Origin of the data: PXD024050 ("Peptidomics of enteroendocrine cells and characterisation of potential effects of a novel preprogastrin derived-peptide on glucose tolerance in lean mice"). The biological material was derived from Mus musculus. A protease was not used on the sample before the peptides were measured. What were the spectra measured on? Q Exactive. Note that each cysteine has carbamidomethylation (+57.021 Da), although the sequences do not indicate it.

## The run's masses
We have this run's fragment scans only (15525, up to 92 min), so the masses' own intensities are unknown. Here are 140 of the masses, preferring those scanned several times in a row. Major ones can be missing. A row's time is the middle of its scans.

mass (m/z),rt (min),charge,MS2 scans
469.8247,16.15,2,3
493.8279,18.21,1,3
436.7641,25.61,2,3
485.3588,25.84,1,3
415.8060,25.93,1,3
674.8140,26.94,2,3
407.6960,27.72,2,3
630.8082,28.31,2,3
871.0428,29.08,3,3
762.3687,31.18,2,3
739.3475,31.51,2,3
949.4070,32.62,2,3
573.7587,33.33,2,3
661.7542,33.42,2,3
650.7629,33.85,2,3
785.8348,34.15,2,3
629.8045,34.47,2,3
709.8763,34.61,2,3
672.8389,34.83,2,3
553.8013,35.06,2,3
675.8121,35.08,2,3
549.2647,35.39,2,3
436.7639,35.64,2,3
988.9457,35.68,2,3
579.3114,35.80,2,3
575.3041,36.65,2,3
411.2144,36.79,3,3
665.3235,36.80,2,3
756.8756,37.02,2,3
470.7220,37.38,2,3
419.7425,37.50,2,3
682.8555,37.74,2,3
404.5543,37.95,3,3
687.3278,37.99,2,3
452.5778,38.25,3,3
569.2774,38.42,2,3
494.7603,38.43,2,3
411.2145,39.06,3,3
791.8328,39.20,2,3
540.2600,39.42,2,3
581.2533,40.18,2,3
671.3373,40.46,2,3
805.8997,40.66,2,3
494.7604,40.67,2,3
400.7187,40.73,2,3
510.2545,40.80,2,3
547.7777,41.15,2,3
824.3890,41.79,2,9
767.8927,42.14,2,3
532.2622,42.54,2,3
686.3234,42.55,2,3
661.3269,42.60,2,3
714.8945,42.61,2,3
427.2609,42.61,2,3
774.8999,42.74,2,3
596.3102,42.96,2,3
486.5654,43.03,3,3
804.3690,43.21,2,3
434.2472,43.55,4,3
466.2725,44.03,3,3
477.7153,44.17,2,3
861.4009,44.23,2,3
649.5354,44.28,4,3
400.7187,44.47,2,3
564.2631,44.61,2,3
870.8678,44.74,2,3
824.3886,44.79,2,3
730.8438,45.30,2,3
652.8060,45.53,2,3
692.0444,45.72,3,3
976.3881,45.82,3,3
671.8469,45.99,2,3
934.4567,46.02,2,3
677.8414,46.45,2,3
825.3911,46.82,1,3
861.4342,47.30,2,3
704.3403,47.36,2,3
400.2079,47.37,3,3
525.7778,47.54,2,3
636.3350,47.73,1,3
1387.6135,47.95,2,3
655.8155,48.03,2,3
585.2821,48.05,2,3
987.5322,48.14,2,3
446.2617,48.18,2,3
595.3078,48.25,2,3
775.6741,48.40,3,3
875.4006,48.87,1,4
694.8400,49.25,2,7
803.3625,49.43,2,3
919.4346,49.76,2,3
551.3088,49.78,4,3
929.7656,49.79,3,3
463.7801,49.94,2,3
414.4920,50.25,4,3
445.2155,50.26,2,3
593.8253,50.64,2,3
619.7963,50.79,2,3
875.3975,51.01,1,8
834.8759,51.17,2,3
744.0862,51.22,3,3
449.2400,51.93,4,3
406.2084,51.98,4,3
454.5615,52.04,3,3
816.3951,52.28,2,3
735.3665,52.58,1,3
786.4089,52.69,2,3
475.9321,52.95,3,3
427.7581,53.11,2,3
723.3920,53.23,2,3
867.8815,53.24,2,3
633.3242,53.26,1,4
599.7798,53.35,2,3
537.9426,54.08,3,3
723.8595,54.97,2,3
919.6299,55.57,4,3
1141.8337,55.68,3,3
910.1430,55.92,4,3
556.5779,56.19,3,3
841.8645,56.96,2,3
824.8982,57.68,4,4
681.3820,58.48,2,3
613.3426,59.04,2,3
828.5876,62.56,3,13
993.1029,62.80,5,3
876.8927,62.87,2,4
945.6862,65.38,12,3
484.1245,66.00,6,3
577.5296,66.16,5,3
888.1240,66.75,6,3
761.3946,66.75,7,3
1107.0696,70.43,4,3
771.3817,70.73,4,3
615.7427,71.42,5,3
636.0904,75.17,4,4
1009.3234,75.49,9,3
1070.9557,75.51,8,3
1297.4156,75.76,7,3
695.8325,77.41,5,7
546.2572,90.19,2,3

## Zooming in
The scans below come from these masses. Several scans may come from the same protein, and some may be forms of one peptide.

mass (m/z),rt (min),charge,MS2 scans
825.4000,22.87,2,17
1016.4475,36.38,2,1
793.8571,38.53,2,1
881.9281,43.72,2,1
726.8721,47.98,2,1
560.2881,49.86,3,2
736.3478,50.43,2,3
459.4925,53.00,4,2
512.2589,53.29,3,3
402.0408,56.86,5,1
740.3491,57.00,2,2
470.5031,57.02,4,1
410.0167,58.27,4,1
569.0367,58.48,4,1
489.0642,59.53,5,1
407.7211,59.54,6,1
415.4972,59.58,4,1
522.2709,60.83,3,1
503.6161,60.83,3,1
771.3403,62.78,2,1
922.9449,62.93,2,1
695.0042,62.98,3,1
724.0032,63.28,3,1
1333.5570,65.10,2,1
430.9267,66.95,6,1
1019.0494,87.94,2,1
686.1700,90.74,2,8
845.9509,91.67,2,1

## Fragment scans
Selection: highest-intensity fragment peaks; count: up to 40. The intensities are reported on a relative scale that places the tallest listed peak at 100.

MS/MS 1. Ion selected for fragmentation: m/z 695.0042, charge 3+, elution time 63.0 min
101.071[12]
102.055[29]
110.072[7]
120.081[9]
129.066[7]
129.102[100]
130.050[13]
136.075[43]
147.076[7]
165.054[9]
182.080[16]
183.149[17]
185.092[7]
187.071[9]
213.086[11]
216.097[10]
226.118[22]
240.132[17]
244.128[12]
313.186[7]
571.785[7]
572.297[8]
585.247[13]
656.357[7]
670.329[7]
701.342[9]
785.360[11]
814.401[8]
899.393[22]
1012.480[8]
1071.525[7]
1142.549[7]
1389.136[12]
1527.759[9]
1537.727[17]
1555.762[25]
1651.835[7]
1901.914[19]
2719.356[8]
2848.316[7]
Proposed sequence: TNEKVELQELNDRFANY
How sure: fairly high
Alternative assignments: nothing close
From: Desmin (Des, P31001) (or a close relative)
Marked peaks: imm Y (136.075); imm E (102.055); y7 (899.393); b16 (1901.914); y1 (182.080); imm Q (101.071); y6 (785.360); b2 (216.097); imm F (120.081); b6 (701.342); y8 (1012.480); b5 (572.297); b9 (1071.525); y5 (670.329)

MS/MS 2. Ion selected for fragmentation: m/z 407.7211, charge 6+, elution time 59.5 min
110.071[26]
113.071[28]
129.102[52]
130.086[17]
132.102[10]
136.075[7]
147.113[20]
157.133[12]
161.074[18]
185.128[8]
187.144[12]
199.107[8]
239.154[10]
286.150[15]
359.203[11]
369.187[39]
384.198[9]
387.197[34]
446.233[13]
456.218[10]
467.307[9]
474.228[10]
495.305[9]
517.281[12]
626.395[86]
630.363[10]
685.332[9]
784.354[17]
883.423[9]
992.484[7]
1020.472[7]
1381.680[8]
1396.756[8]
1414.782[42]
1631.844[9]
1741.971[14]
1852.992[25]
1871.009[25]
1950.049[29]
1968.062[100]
Proposed sequence: RETSPEQRGSEVHTKKTVMIK
How sure: fairly high
Alternative assignments: nothing close
From: Desmin (Des, P31001)
Marked peaks: y17 (1968.062); y1-H2O (129.102); b3-H2O (369.187); b3 (387.197); y17-H2O (1950.049); imm H (110.071); y16 (1871.009); y16-H2O (1852.992); y1 (147.113); y1-NH3 (130.086); b2 (286.150); y15 (1741.971); a4 (446.233); a3 (359.203); b4-H2O (456.218); b4 (474.228); internal-HTKK (495.305)

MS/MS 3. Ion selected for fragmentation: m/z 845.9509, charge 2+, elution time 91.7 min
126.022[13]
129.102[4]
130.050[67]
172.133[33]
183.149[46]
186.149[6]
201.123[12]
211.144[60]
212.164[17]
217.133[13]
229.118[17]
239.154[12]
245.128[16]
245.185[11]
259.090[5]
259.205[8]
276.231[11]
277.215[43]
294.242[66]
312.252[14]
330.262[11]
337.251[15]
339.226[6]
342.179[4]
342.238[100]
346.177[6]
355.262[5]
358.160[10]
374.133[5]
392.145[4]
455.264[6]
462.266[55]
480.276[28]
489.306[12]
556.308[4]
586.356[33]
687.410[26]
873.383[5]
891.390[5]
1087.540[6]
Proposed sequence: VEEFDASLLTPFPLL
How sure: high
Alternative assignments: nothing close
From: Glutathione S-transferase A1 (Gsta1, P13745)
Marked peaks: y3 (342.238); y5 (586.356); y6 (687.410); b2 (229.118); y4 (489.306); a2 (201.123); y2 (245.185); b3 (358.160); internal-TPF (346.177); internal-PFPL (455.264); internal-EFD-H2O (374.133); internal-EFD (392.145); internal-PFP (342.179)

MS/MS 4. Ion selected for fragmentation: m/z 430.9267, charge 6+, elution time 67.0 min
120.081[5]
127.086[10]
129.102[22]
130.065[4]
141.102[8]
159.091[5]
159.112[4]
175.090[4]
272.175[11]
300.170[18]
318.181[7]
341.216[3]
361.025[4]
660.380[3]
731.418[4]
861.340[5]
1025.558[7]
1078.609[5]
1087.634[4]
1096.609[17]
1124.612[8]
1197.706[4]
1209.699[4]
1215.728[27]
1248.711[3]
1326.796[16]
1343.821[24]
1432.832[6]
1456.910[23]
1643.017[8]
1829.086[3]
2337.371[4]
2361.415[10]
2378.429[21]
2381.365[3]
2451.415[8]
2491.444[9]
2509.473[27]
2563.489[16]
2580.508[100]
Proposed sequence: AMKRHKWSVLKSRKLAYRPPK
How sure: high
Alternative assignments: nothing close
From: Cytochrome c1, heme protein, mitochondrial (Cyc1, Q9D0M3)
Marked peaks: p (2580.508); y10 (1215.728); y20 (2509.473); y11 (1343.821); y12 (1456.910); y1-H2O (129.102); y19 (2378.429); a9 (1096.609); y11-NH3 (1326.796); y19-NH3 (2361.415); y20-H2O (2491.444); y14 (1643.017); b9 (1124.612); imm W (159.091); b19 (2337.371); a2 (175.090); y6 (731.418); y15 (1829.086); y3 (341.216); y5 (660.380)

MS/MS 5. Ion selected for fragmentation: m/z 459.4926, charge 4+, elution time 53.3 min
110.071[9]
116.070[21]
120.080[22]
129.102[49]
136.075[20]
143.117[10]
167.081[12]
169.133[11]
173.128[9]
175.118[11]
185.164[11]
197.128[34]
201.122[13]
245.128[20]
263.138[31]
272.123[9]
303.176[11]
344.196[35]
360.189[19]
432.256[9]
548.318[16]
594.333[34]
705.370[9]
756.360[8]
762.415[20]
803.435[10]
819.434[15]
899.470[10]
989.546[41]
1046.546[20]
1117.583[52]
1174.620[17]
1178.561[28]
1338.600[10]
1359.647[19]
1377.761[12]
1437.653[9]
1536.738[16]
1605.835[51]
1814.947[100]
Proposed sequence: KAVVVCPKDEDYKQR
How sure: high
Alternative assignments: nothing close
From: Heterogeneous nuclear ribonucleoprotein U (Hnrnpu, Q8VEK3)
Marked peaks: y4 (594.333); y9 (1178.561); imm Y (136.075); y12 (1536.738); y2 (303.176); y1 (175.118); y10 (1338.600); y11 (1437.653)

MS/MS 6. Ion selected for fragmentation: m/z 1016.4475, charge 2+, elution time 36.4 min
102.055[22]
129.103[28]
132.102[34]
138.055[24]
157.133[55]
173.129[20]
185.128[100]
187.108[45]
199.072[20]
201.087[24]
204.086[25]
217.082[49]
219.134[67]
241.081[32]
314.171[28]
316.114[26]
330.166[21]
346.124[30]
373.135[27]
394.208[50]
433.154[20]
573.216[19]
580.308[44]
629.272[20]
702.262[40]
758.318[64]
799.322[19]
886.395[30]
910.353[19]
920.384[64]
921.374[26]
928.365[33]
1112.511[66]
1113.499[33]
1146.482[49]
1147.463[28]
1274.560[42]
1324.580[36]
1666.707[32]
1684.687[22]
Proposed sequence: LAEGEEEKPEPDGSSEESI
How sure: high
Alternative assignments: nothing close
From: Heterochromatin protein 1-binding protein 3 (Hp1bp3, Q3TEA8)
Marked peaks: b2 (185.128); y2 (219.134); b10 (1112.511); b7 (758.318); y9 (920.384); a2 (157.133); y11 (1146.482); internal-SE (217.082); y12 (1274.560); b12 (1324.580); y1 (132.102); b16-H2O (1666.707); internal-SEE (346.124); b3 (314.171); internal-EGE (316.114); internal-AE (201.087); imm E (102.055); y3-H2O (330.166); b6 (629.272); internal-SSEE (433.154); internal-SE-H2O (199.072); internal-PDGSSE (573.216)

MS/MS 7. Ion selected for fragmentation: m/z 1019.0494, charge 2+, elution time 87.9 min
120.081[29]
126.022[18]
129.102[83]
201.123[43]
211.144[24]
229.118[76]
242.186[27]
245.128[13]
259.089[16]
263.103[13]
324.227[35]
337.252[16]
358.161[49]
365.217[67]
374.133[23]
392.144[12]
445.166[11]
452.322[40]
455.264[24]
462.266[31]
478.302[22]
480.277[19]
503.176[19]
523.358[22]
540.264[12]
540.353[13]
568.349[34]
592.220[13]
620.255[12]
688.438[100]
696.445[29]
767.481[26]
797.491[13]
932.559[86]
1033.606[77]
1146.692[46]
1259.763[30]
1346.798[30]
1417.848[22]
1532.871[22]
Against scan 3, the neutral mass is about 346.20 Da heavier. The peaks in common include scan 3's b2 and b3. Shifted by that mass: that scan's y3 to 688.438 (y6 here), y5 to 932.559 (y8 here), y6 to 1033.606 (y9 here).
Proposed sequence: VEEFDASLLTPFPLLKAF
How sure: high
Alternative assignments: nothing close
From: Glutathione S-transferase A1 (Gsta1, P13745)
Marked peaks: y6 (688.438); y8 (932.559); y9 (1033.606); b2 (229.118); y3 (365.217); b3 (358.161); y10 (1146.692); a2 (201.123); internal-PLLK (452.322); internal-PLL (324.227); internal-PFPLL (568.349); y11 (1259.763); y12 (1346.798); imm F (120.081); internal-PFPLLK (696.445); internal-LK (242.186); internal-PL (211.144); internal-PFPL (455.264); internal-EFD-H2O (374.133); y4 (478.302); internal-PLLKA (523.358); y13 (1417.848); y14 (1532.871); internal-FD (263.103); internal-PF (245.128); b5 (620.255); internal-EFD (392.144)

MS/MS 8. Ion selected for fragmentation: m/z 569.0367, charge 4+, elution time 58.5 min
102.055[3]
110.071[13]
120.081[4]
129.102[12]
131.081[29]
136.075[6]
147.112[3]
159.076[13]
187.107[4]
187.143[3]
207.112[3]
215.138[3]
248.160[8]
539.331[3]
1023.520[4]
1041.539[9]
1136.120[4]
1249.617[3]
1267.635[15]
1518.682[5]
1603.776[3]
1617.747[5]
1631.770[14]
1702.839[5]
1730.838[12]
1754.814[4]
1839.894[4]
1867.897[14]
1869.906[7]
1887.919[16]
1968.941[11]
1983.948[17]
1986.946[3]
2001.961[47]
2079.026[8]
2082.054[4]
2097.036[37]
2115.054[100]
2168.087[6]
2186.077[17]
Proposed sequence: SALNFRETSPEQRGSEVHTK
How sure: fairly high
Alternative assignments: nothing close
From: Desmin (Des, P31001)
Marked peaks: y18 (2115.054); y17 (2001.961); y18-H2O (2097.036); a2 (131.081); y19 (2186.077); y17-H2O (1983.948); y16 (1887.919); y11 (1267.635); b2 (159.076); imm H (110.071); y1-H2O (129.102); y9 (1041.539); y2 (248.160); y16-H2O (1869.906); y19-H2O (2168.087); imm F (120.081); y9-H2O (1023.520); y11-H2O (1249.617); imm E (102.055); y1 (147.112)

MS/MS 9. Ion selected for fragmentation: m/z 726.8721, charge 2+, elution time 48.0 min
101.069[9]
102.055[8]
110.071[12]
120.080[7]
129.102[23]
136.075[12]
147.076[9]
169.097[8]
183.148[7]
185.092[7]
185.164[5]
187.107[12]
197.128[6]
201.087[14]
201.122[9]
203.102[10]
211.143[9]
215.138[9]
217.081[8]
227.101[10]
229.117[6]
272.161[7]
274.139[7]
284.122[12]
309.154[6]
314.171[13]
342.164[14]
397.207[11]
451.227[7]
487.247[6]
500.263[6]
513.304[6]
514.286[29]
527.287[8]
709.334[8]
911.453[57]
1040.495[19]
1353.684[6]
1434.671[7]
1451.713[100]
Proposed sequence: EALVEPASESPRPA
How sure: fairly high
Alternative assignments: nothing close
From: Na(+)/H(+) exchange regulatory cofactor NHE-RF1 (Nherf1, P70441)
Marked peaks: y9 (911.453); y10 (1040.495); b2 (201.087); b3 (314.171); y2 (187.107); internal-VEPA (397.207); y2-H2O (169.097); y5 (527.287); a1 (102.055)

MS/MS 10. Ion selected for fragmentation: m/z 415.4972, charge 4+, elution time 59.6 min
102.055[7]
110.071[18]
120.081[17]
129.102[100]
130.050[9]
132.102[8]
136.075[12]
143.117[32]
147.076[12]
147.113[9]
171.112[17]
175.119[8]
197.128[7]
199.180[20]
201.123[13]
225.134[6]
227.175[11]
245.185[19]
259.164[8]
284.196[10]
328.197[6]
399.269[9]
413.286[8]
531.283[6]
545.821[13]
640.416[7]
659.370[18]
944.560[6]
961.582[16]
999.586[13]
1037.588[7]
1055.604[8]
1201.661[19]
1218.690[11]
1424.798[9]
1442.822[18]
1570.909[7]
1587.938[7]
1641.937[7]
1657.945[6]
Proposed sequence: AKQIQEARKAFKIQ
How sure: fairly high
Alternative assignments: nothing close
From: Glutathione S-transferase A1 (Gsta1, P13745)
Marked peaks: y10-NH3 (1201.661); imm F (120.081); y8 (961.582); y9 2+ (545.821); y1 (147.076); y10 (1218.690); y1-NH3 (130.050); imm E (102.055); y13 (1587.938); y13-NH3 (1570.909); y8-NH3 (944.560); b3 (328.197)

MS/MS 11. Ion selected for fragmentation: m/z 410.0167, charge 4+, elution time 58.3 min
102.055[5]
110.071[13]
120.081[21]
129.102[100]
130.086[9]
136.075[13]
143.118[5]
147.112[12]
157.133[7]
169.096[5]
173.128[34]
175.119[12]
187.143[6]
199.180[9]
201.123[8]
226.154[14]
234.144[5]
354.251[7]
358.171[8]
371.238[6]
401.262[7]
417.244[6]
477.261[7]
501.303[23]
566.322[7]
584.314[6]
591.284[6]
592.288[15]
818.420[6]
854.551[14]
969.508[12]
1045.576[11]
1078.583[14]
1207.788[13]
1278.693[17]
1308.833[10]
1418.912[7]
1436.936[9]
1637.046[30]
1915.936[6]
Proposed sequence: TVKTPKKPKKPAVSK
How sure: high
Alternative assignments: nothing close
From: Histone H1.1 (H1-1, P43275)
Marked peaks: y1-H2O (129.102); a2 (173.128); p (1637.046); y5 (501.303); y8 (854.551); y11 (1207.788); y1 (147.112); y12 (1308.833); y1-NH3 (130.086); y13 (1436.936); b2 (201.123); internal-PKK (354.251); y13-H2O (1418.912); y2 (234.144)

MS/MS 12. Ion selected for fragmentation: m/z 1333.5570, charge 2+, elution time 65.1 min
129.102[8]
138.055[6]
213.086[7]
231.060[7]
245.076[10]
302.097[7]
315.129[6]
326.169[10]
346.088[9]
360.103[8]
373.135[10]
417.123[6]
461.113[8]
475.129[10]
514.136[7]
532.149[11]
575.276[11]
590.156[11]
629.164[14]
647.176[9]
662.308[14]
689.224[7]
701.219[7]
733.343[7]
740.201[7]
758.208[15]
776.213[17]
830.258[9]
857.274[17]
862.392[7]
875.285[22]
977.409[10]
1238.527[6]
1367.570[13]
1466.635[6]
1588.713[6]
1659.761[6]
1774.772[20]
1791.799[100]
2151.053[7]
Proposed sequence: GEDDDDEVPDLVENFDEASKNEAN
How sure: fairly high
Alternative assignments: nothing close
From: Transcription factor BTF3 (Btf3, Q64152)
Marked peaks: y16 (1791.799); b8 (875.285); y16-NH3 (1774.772); b7 (776.213); b8-H2O (857.274); b7-H2O (758.208); b6-H2O (629.164); y6 (662.308); y12 (1367.570); y5 (575.276); b5 (532.149); internal-ED (245.076); y9 (977.409); internal-EDDD (475.129); internal-EVP (326.169); internal-DDD (346.088); b6 (647.176); internal-DDDD (461.113); internal-EDD (360.103); b5-H2O (514.136); internal-PD (213.086); internal-DD (231.060); b3 (302.097); y8 (862.392); y7 (733.343); y11 (1238.527); y13 (1466.635); b4 (417.123); y3-H2O (315.129)

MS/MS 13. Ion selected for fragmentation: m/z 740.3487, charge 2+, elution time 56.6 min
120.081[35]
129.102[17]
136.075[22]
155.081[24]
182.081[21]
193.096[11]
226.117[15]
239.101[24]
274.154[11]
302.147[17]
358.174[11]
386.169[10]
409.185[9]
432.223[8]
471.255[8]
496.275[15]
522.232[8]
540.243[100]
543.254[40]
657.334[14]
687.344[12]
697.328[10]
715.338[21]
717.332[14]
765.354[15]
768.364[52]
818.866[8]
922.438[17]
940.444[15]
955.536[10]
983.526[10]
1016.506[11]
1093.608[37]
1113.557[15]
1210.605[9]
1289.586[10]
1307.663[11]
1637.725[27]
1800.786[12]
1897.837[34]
Proposed sequence: TAPPYGQPQPGFGY
How sure: fairly high
Alternative assignments: nothing close
From: Clathrin heavy chain 1 (Cltc, Q68FD5)
Marked peaks: y5 (540.243); internal-PPYGQ (543.254); imm F (120.081); y2 (239.101); b2-H2O (155.081); imm Y (136.075); y1 (182.081); b7 (715.338); b9-H2O (922.438); internal-PGF (302.147); b9 (940.444); internal-QP (226.117); y7 (765.354); a7 (687.344); internal-PPY (358.174); b7-H2O (697.328); y3 (386.169)

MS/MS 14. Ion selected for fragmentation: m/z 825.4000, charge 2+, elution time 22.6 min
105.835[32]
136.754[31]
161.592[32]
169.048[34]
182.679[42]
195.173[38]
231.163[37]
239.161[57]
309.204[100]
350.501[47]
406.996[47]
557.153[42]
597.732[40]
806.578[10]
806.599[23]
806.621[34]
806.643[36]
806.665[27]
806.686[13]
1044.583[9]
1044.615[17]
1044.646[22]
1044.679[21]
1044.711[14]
Proposed sequence: no confident match

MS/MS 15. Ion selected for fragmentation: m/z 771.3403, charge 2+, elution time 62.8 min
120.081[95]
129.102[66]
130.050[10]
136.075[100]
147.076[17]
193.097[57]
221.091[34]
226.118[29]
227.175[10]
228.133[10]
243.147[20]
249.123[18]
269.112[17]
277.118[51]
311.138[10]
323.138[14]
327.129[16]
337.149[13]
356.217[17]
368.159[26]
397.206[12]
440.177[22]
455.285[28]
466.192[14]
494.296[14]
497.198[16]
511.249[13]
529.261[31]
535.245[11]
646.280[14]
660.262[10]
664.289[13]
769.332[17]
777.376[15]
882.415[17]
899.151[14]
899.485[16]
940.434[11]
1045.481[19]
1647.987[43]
Proposed sequence: GYFEYIEENKYS
How sure: high
Alternative assignments: nothing close
From: Heterogeneous nuclear ribonucleoprotein U (Hnrnpu, Q8VEK3)
Marked peaks: imm Y (136.075); imm F (120.081); a2 (193.097); internal-FE (277.118); b2 (221.091); b3 (368.159); internal-YFE (440.177); y8 (1045.481); internal-FE-CO (249.123); y6 (769.332); y7 (882.415); y2 (269.112); b4 (497.198); y4 (511.249); y3 (397.206); internal-ENKY (535.245); b5 (660.262); internal-YF (311.138)

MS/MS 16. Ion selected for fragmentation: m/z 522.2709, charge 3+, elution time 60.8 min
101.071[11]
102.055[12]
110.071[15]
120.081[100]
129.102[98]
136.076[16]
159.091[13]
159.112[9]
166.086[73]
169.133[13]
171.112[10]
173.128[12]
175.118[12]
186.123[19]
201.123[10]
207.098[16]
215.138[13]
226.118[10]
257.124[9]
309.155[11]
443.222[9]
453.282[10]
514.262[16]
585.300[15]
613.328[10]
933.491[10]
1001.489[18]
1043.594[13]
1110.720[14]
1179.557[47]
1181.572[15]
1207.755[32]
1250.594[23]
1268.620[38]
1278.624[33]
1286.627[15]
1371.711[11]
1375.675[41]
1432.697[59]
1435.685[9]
Proposed sequence: GAGKEAAGKSSGPTSLF
How sure: fairly high
Alternative assignments: nothing close
From: Heterogeneous nuclear ribonucleoprotein U (Hnrnpu, Q8VEK3)
Marked peaks: imm F (120.081); y1 (166.086); b15-H2O (1268.620); b12 (1001.489); b6 (514.262); b15 (1286.627); b14-H2O (1181.572); b7 (585.300); imm E (102.055); a2 (101.071); b5 (443.222)

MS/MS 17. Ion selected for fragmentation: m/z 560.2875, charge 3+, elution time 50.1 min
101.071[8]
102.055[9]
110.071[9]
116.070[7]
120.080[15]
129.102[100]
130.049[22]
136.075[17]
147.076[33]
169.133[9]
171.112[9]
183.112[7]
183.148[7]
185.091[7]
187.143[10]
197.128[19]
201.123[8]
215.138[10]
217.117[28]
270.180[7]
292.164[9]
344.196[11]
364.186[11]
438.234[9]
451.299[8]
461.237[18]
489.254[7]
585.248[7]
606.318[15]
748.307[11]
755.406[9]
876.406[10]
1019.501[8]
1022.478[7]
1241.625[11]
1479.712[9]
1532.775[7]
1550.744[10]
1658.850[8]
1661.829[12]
Relative to scan 5, this peptide measures about 156.10 Da lighter. Shifted by that mass: that scan's y2 to 147.076 (y1 here), y4 to 438.234 (y3 here), y9 to 1022.478 (y8 here).
Proposed sequence: KAVVVCPKDEDYKQ
How sure: fairly high
Alternative assignments: nothing close
From: Heterogeneous nuclear ribonucleoprotein U (Hnrnpu, Q8VEK3)
Marked peaks: y1 (147.076); y1-NH3 (130.049); imm Y (136.075); b11 (1241.625); y13 (1550.744); y12 (1479.712); y3 (438.234); imm E (102.055); imm Q (101.071); internal-AVV (270.180); b13 (1532.775); b2-NH3 (183.112); y8 (1022.478); internal-PKDED (585.248)

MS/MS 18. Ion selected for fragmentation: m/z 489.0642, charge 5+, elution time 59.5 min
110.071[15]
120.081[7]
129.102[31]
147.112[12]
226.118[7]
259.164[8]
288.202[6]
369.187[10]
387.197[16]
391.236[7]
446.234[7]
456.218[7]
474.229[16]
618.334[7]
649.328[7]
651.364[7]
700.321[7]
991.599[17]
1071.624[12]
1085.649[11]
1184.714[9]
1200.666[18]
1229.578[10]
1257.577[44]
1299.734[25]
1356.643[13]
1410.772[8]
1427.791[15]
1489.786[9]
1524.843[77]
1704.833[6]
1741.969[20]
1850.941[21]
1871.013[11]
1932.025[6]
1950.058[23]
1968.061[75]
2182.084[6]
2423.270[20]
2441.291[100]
Same neutral mass as scan 2, at another charge and at about the same time. Recurring here: scan 2's b3, b4, y1, y15, y16 and y17.
Proposed sequence: RETSPEQRGSEVHTKKTVMIK
How sure: high
Alternative assignments: nothing close
From: Desmin (Des, P31001)
Marked peaks: p (2441.291); y17 (1968.061); b11 (1257.577); y1-H2O (129.102); y17-H2O (1950.058); b16 (1850.941); y15 (1741.969); b4 (474.229); b3 (387.197); imm H (110.071); b12 (1356.643); y1 (147.112); y16 (1871.013); y9 (1085.649); b3-H2O (369.187); a11 (1229.578); y10 (1184.714); b6 (700.321); y3 (391.236); b4-H2O (456.218); a4 (446.234); b15-H2O (1704.833); b19 (2182.084)

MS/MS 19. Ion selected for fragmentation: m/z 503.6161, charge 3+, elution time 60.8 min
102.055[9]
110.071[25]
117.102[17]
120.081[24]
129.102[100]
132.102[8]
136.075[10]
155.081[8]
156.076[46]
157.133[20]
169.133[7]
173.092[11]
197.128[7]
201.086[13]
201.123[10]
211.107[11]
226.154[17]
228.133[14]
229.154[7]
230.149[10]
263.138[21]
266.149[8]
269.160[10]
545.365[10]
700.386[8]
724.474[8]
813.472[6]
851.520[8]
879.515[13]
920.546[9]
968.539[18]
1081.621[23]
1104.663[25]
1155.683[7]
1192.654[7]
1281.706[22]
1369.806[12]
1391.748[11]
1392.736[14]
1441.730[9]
Proposed sequence: VQAELDETKIILH
How sure: high
Alternative assignments: nothing close
From: Synaptobrevin homolog YKT6 (Ykt6, Q9CQW1)
Marked peaks: y1 (156.076); imm H (110.071); y9 (1081.621); y11 (1281.706); y8 (968.539); y12-NH3 (1392.736); b2 (228.133); y12-H2O (1391.748); b2-NH3 (211.107); y2 (269.160); imm E (102.055); y6 (724.474); y10-H2O (1192.654)

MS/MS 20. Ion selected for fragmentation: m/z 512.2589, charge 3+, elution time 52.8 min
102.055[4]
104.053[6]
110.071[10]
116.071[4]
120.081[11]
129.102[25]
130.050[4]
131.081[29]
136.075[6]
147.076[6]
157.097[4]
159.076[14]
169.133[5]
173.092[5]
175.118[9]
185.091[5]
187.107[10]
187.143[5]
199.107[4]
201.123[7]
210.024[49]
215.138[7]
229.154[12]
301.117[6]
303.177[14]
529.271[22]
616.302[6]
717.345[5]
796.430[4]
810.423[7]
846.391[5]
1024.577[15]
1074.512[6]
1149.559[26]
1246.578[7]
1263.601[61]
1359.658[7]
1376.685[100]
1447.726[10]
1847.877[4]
Compared with scan 8, this peptide measures about 738.36 Da lighter. Recurring here: scan 8's b2. Moved by the same mass: that scan's y9 to 303.177 (y2 here), y11 to 529.271 (y4 here), y16 to 1149.559 (y9 here), y17 to 1263.601 (y10 here), y18 to 1376.685 (y11 here).
Proposed sequence: SALNFRETSPEQR
How sure: high
Alternative assignments: nothing close
From: Desmin (Des, P31001)
Marked peaks: y11 (1376.685); y10 (1263.601); a2 (131.081); y9 (1149.559); y4 (529.271); b2 (159.076); y2 (303.177); imm F (120.081); y12 (1447.726); y1 (175.118); y10-NH3 (1246.578); y11-NH3 (1359.658); y5 (616.302); internal-SP (185.091); y7 (846.391); y6 (717.345); internal-SP-CO (157.097); imm E (102.055)

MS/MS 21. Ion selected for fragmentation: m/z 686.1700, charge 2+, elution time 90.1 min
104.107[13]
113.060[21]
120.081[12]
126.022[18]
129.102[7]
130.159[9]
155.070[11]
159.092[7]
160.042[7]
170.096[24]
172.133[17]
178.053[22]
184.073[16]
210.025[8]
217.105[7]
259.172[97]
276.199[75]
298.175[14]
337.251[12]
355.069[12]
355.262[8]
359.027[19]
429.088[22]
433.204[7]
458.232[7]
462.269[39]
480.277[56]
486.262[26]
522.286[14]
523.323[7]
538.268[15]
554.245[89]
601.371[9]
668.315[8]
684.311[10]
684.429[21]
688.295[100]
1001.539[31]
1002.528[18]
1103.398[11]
Proposed sequence: unknown

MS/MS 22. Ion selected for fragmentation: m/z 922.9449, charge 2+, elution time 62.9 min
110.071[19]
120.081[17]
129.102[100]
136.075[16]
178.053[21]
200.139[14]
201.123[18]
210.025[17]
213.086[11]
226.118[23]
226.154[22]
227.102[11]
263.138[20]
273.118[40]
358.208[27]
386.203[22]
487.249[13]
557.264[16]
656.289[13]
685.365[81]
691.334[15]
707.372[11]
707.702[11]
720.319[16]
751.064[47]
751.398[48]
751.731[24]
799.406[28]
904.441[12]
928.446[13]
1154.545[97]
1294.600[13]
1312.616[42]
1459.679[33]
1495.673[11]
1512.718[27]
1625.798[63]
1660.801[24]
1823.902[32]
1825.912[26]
Proposed sequence: ASNIFGTPEENPPSWAK
How sure: fairly high
Alternative assignments: nothing close
From: Jupiter microtubule associated homolog 1 (Jpt1, P97825)
Marked peaks: y1-H2O (129.102); y10 (1154.545); y6 (685.365); y12 (1312.616); b3 (273.118); y13 (1459.679); y7 (799.406); a4 (358.208); b4 (386.203); y2-NH3 (201.123); imm F (120.081); b7 (691.334); y2-H2O (200.139); y8 (928.446); y12-H2O (1294.600)

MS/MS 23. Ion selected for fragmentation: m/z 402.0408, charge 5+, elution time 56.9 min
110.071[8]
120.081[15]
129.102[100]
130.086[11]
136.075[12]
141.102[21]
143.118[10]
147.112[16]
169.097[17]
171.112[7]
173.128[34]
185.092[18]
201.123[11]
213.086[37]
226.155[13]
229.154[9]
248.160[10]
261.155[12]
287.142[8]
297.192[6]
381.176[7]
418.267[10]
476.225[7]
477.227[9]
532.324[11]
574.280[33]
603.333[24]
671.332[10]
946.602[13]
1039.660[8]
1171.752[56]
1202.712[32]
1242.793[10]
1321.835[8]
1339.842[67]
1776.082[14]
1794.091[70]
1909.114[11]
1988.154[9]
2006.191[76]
Proposed sequence: PDPAKSAPAPKKGSKKAVTK
How sure: high
Alternative assignments: nothing close
From: Histone H2B type 2-B (H2bc18, Q64525)
Marked peaks: y1-H2O (129.102); y18 (1794.091); y13 (1339.842); y11 (1171.752); b2 (213.086); internal-PA-CO (141.102); a2 (185.092); internal-PA (169.097); y1 (147.112); y18-H2O (1776.082); internal-PK (226.155); y9 (946.602); y4-NH3 2+ (201.123); y19 (1909.114); y1-NH3 (130.086); y4 (418.267); y12 (1242.793); y2 (248.160); internal-AV-CO (143.118); y13-H2O (1321.835); b4 (381.176); internal-AV (171.112); internal-PAK (297.192)

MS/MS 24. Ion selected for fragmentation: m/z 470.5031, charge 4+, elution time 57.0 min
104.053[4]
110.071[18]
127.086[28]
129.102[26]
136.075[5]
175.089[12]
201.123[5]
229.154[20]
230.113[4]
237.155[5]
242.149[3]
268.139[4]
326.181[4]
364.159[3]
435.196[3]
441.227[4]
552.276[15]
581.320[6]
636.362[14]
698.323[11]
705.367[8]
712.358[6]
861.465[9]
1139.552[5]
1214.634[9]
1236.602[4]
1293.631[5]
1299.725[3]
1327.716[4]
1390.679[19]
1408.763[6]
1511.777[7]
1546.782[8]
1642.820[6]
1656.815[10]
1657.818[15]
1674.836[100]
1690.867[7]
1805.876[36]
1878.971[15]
Proposed sequence: TQKKAEVEGKDLPEHAV
How sure: fairly high
Alternative assignments: nothing close
From: Heterogeneous nuclear ribonucleoprotein U (Hnrnpu, Q8VEK3)
Marked peaks: imm H (110.071); y5 (552.276); b11 (1214.634); b15 (1690.867); b2 (230.113); y3 (326.181); b12 (1327.716); a12 (1299.725)

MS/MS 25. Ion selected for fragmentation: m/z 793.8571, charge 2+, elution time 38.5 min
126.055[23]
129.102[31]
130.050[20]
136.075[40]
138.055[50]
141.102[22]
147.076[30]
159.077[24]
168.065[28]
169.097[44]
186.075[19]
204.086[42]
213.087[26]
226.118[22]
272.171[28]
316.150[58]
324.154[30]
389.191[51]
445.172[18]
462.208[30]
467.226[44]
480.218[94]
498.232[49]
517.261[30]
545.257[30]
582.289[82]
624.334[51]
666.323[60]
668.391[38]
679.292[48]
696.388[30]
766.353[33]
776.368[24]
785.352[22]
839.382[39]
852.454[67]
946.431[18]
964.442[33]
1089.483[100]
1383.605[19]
Proposed sequence: TGGGPGAPPGSQPDYSAA
How sure: low
Alternative assignments: nothing close
From: Far upstream element-binding protein 2 (Khsrp, Q3U0V1), if the peptide is right
Marked peaks: y11 (1089.483); b7-H2O (480.218); b7 (498.232); internal-PPGSQ (467.226); imm Y (136.075); b12 (964.442); b2 (159.077); p-NH3 2+ (785.352); internal-PGA (226.118); b12-H2O (946.431)

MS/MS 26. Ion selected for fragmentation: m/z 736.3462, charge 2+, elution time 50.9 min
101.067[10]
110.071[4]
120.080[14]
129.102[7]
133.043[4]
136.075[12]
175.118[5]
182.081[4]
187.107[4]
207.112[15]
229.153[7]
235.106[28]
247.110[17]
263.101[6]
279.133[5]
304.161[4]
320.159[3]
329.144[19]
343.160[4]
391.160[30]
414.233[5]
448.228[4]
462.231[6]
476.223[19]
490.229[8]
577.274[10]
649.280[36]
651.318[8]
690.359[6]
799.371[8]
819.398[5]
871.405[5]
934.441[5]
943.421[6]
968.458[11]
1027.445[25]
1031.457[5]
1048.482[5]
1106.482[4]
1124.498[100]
Proposed sequence: AYIPPSGHPPESGY
How sure: fairly high
Alternative assignments: nothing close
From: Lipoma-preferred partner homolog (Lpp, Q8BFW7)
Marked peaks: y11 (1124.498); y6 (649.280); b2 (235.106); y10 (1027.445); internal-PPSGH (476.223); a2 (207.112); imm Y (136.075); y1 (182.081); imm H (110.071); y11-H2O (1106.482)

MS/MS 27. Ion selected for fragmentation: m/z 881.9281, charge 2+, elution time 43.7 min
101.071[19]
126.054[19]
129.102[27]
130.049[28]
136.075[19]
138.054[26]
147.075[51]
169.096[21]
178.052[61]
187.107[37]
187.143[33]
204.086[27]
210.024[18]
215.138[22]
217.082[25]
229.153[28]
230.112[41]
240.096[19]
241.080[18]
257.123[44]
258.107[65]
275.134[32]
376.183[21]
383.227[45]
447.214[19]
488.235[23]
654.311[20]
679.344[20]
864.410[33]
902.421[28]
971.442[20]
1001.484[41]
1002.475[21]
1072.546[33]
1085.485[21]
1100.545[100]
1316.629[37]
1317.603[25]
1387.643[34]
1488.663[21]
Proposed sequence: TIETRDGEVVSEATQQ
How sure: high
Alternative assignments: nothing close
From: Desmin (Des, P31001)
Marked peaks: b10 (1100.545); y2-NH3 (258.107); y1 (147.075); y2-H2O (257.123); b9 (1001.484); internal-TQ (230.112); b12 (1316.629); internal-VS (187.107); b13 (1387.643); a2 (187.143); y2 (275.134); b8 (902.421); y1-NH3 (130.049); internal-SE (217.082); b2 (215.138); internal-VS-H2O (169.096); y3 (376.183); y4 (447.214); imm Q (101.071)

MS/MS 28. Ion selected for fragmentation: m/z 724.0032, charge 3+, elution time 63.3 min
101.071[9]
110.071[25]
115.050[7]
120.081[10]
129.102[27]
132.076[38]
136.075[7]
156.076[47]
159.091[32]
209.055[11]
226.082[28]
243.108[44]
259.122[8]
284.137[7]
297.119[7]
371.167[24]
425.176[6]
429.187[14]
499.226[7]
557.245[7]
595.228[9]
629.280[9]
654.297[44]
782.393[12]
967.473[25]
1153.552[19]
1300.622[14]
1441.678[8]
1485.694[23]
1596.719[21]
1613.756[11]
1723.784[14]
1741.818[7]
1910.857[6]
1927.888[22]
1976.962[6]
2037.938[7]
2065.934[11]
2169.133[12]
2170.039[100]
Proposed sequence: NQWQQGQFWGQKPWSQH
How sure: high
Alternative assignments: nothing close
From: Heterogeneous nuclear ribonucleoprotein U (Hnrnpu, Q8VEK3)
Marked peaks: y1 (156.076); b2 (243.108); y5 (654.297); imm W (159.091); b2-NH3 (226.082); y8 (967.473); imm H (110.071); y3 (371.167); y12 (1485.694); y15 (1927.888); b13-NH3 (1596.719); y9 (1153.552); b3 (429.187); y10 (1300.622); y6 (782.393); b13 (1613.756); imm F (120.081); imm Q (101.071); y14 (1741.818); b4 (557.245); internal-PWSQ (499.226); y16-H2O (2037.938); y2 (284.137); y15-NH3 (1910.857)

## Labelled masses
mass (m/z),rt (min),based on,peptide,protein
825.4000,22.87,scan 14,unassigned,-
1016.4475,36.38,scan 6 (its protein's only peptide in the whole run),LAEGEEEKPEPDGSSEESI,Hp1bp3 (rests on one peptide)
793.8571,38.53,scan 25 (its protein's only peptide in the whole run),TGGGPGAPPGSQPDYSAA (uncertain),"Khsrp, if the peptide is right (rests on one peptide)"
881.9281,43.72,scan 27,TIETRDGEVVSEATQQ,Des
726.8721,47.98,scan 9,EALVEPASESPRPA,Nherf1
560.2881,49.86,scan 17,KAVVVCPKDEDYKQ,Hnrnpu
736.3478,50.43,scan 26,AYIPPSGHPPESGY,Lpp
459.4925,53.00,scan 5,KAVVVCPKDEDYKQR,Hnrnpu
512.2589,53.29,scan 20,SALNFRETSPEQR,Des
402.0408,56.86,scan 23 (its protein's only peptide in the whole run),PDPAKSAPAPKKGSKKAVTK,H2bc18 (rests on one peptide)
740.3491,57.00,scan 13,TAPPYGQPQPGFGY,Cltc
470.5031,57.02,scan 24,TQKKAEVEGKDLPEHAV,Hnrnpu
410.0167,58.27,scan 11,TVKTPKKPKKPAVSK,H1-1
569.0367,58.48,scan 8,SALNFRETSPEQRGSEVHTK,Des
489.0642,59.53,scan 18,RETSPEQRGSEVHTKKTVMIK,Des
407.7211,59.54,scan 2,RETSPEQRGSEVHTKKTVMIK,Des
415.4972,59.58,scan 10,AKQIQEARKAFKIQ,Gsta1
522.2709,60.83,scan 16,GAGKEAAGKSSGPTSLF,Hnrnpu
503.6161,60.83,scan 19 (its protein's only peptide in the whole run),VQAELDETKIILH,Ykt6 (rests on one peptide)
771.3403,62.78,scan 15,GYFEYIEENKYS,Hnrnpu
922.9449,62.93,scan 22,ASNIFGTPEENPPSWAK,Jpt1
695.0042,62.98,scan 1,TNEKVELQELNDRFANY,Des (or a close relative)
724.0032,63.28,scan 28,NQWQQGQFWGQKPWSQH,Hnrnpu
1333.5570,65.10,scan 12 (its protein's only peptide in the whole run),GEDDDDEVPDLVENFDEASKNEAN,Btf3 (rests on one peptide)
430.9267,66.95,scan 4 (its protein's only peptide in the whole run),AMKRHKWSVLKSRKLAYRPPK,Cyc1 (rests on one peptide)
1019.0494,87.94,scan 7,VEEFDASLLTPFPLLKAF,Gsta1
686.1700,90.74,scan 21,unassigned,-
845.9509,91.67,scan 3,VEEFDASLLTPFPLL,Gsta1

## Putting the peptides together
- Scans 1, 2, 8, 18, 20 and 27: 5 peptides of Desmin (Des, P31001). These scans cover residues 105-121 and 423-464 of its 469 residues. 1 of the peptides could also come from a close relative.
- Scans 3, 7 and 10: 3 peptides of Glutathione S-transferase A1 (Gsta1, P13745). These scans cover residues 167-184 and 210-223 of its 223 residues.
- Scans 5, 15, 16, 17, 24 and 28: 6 peptides of Heterogeneous nuclear ribonucleoprotein U (Hnrnpu, Q8VEK3). These scans cover residues 173-189, 232-243, 578-609 and 778-794 of its 800 residues.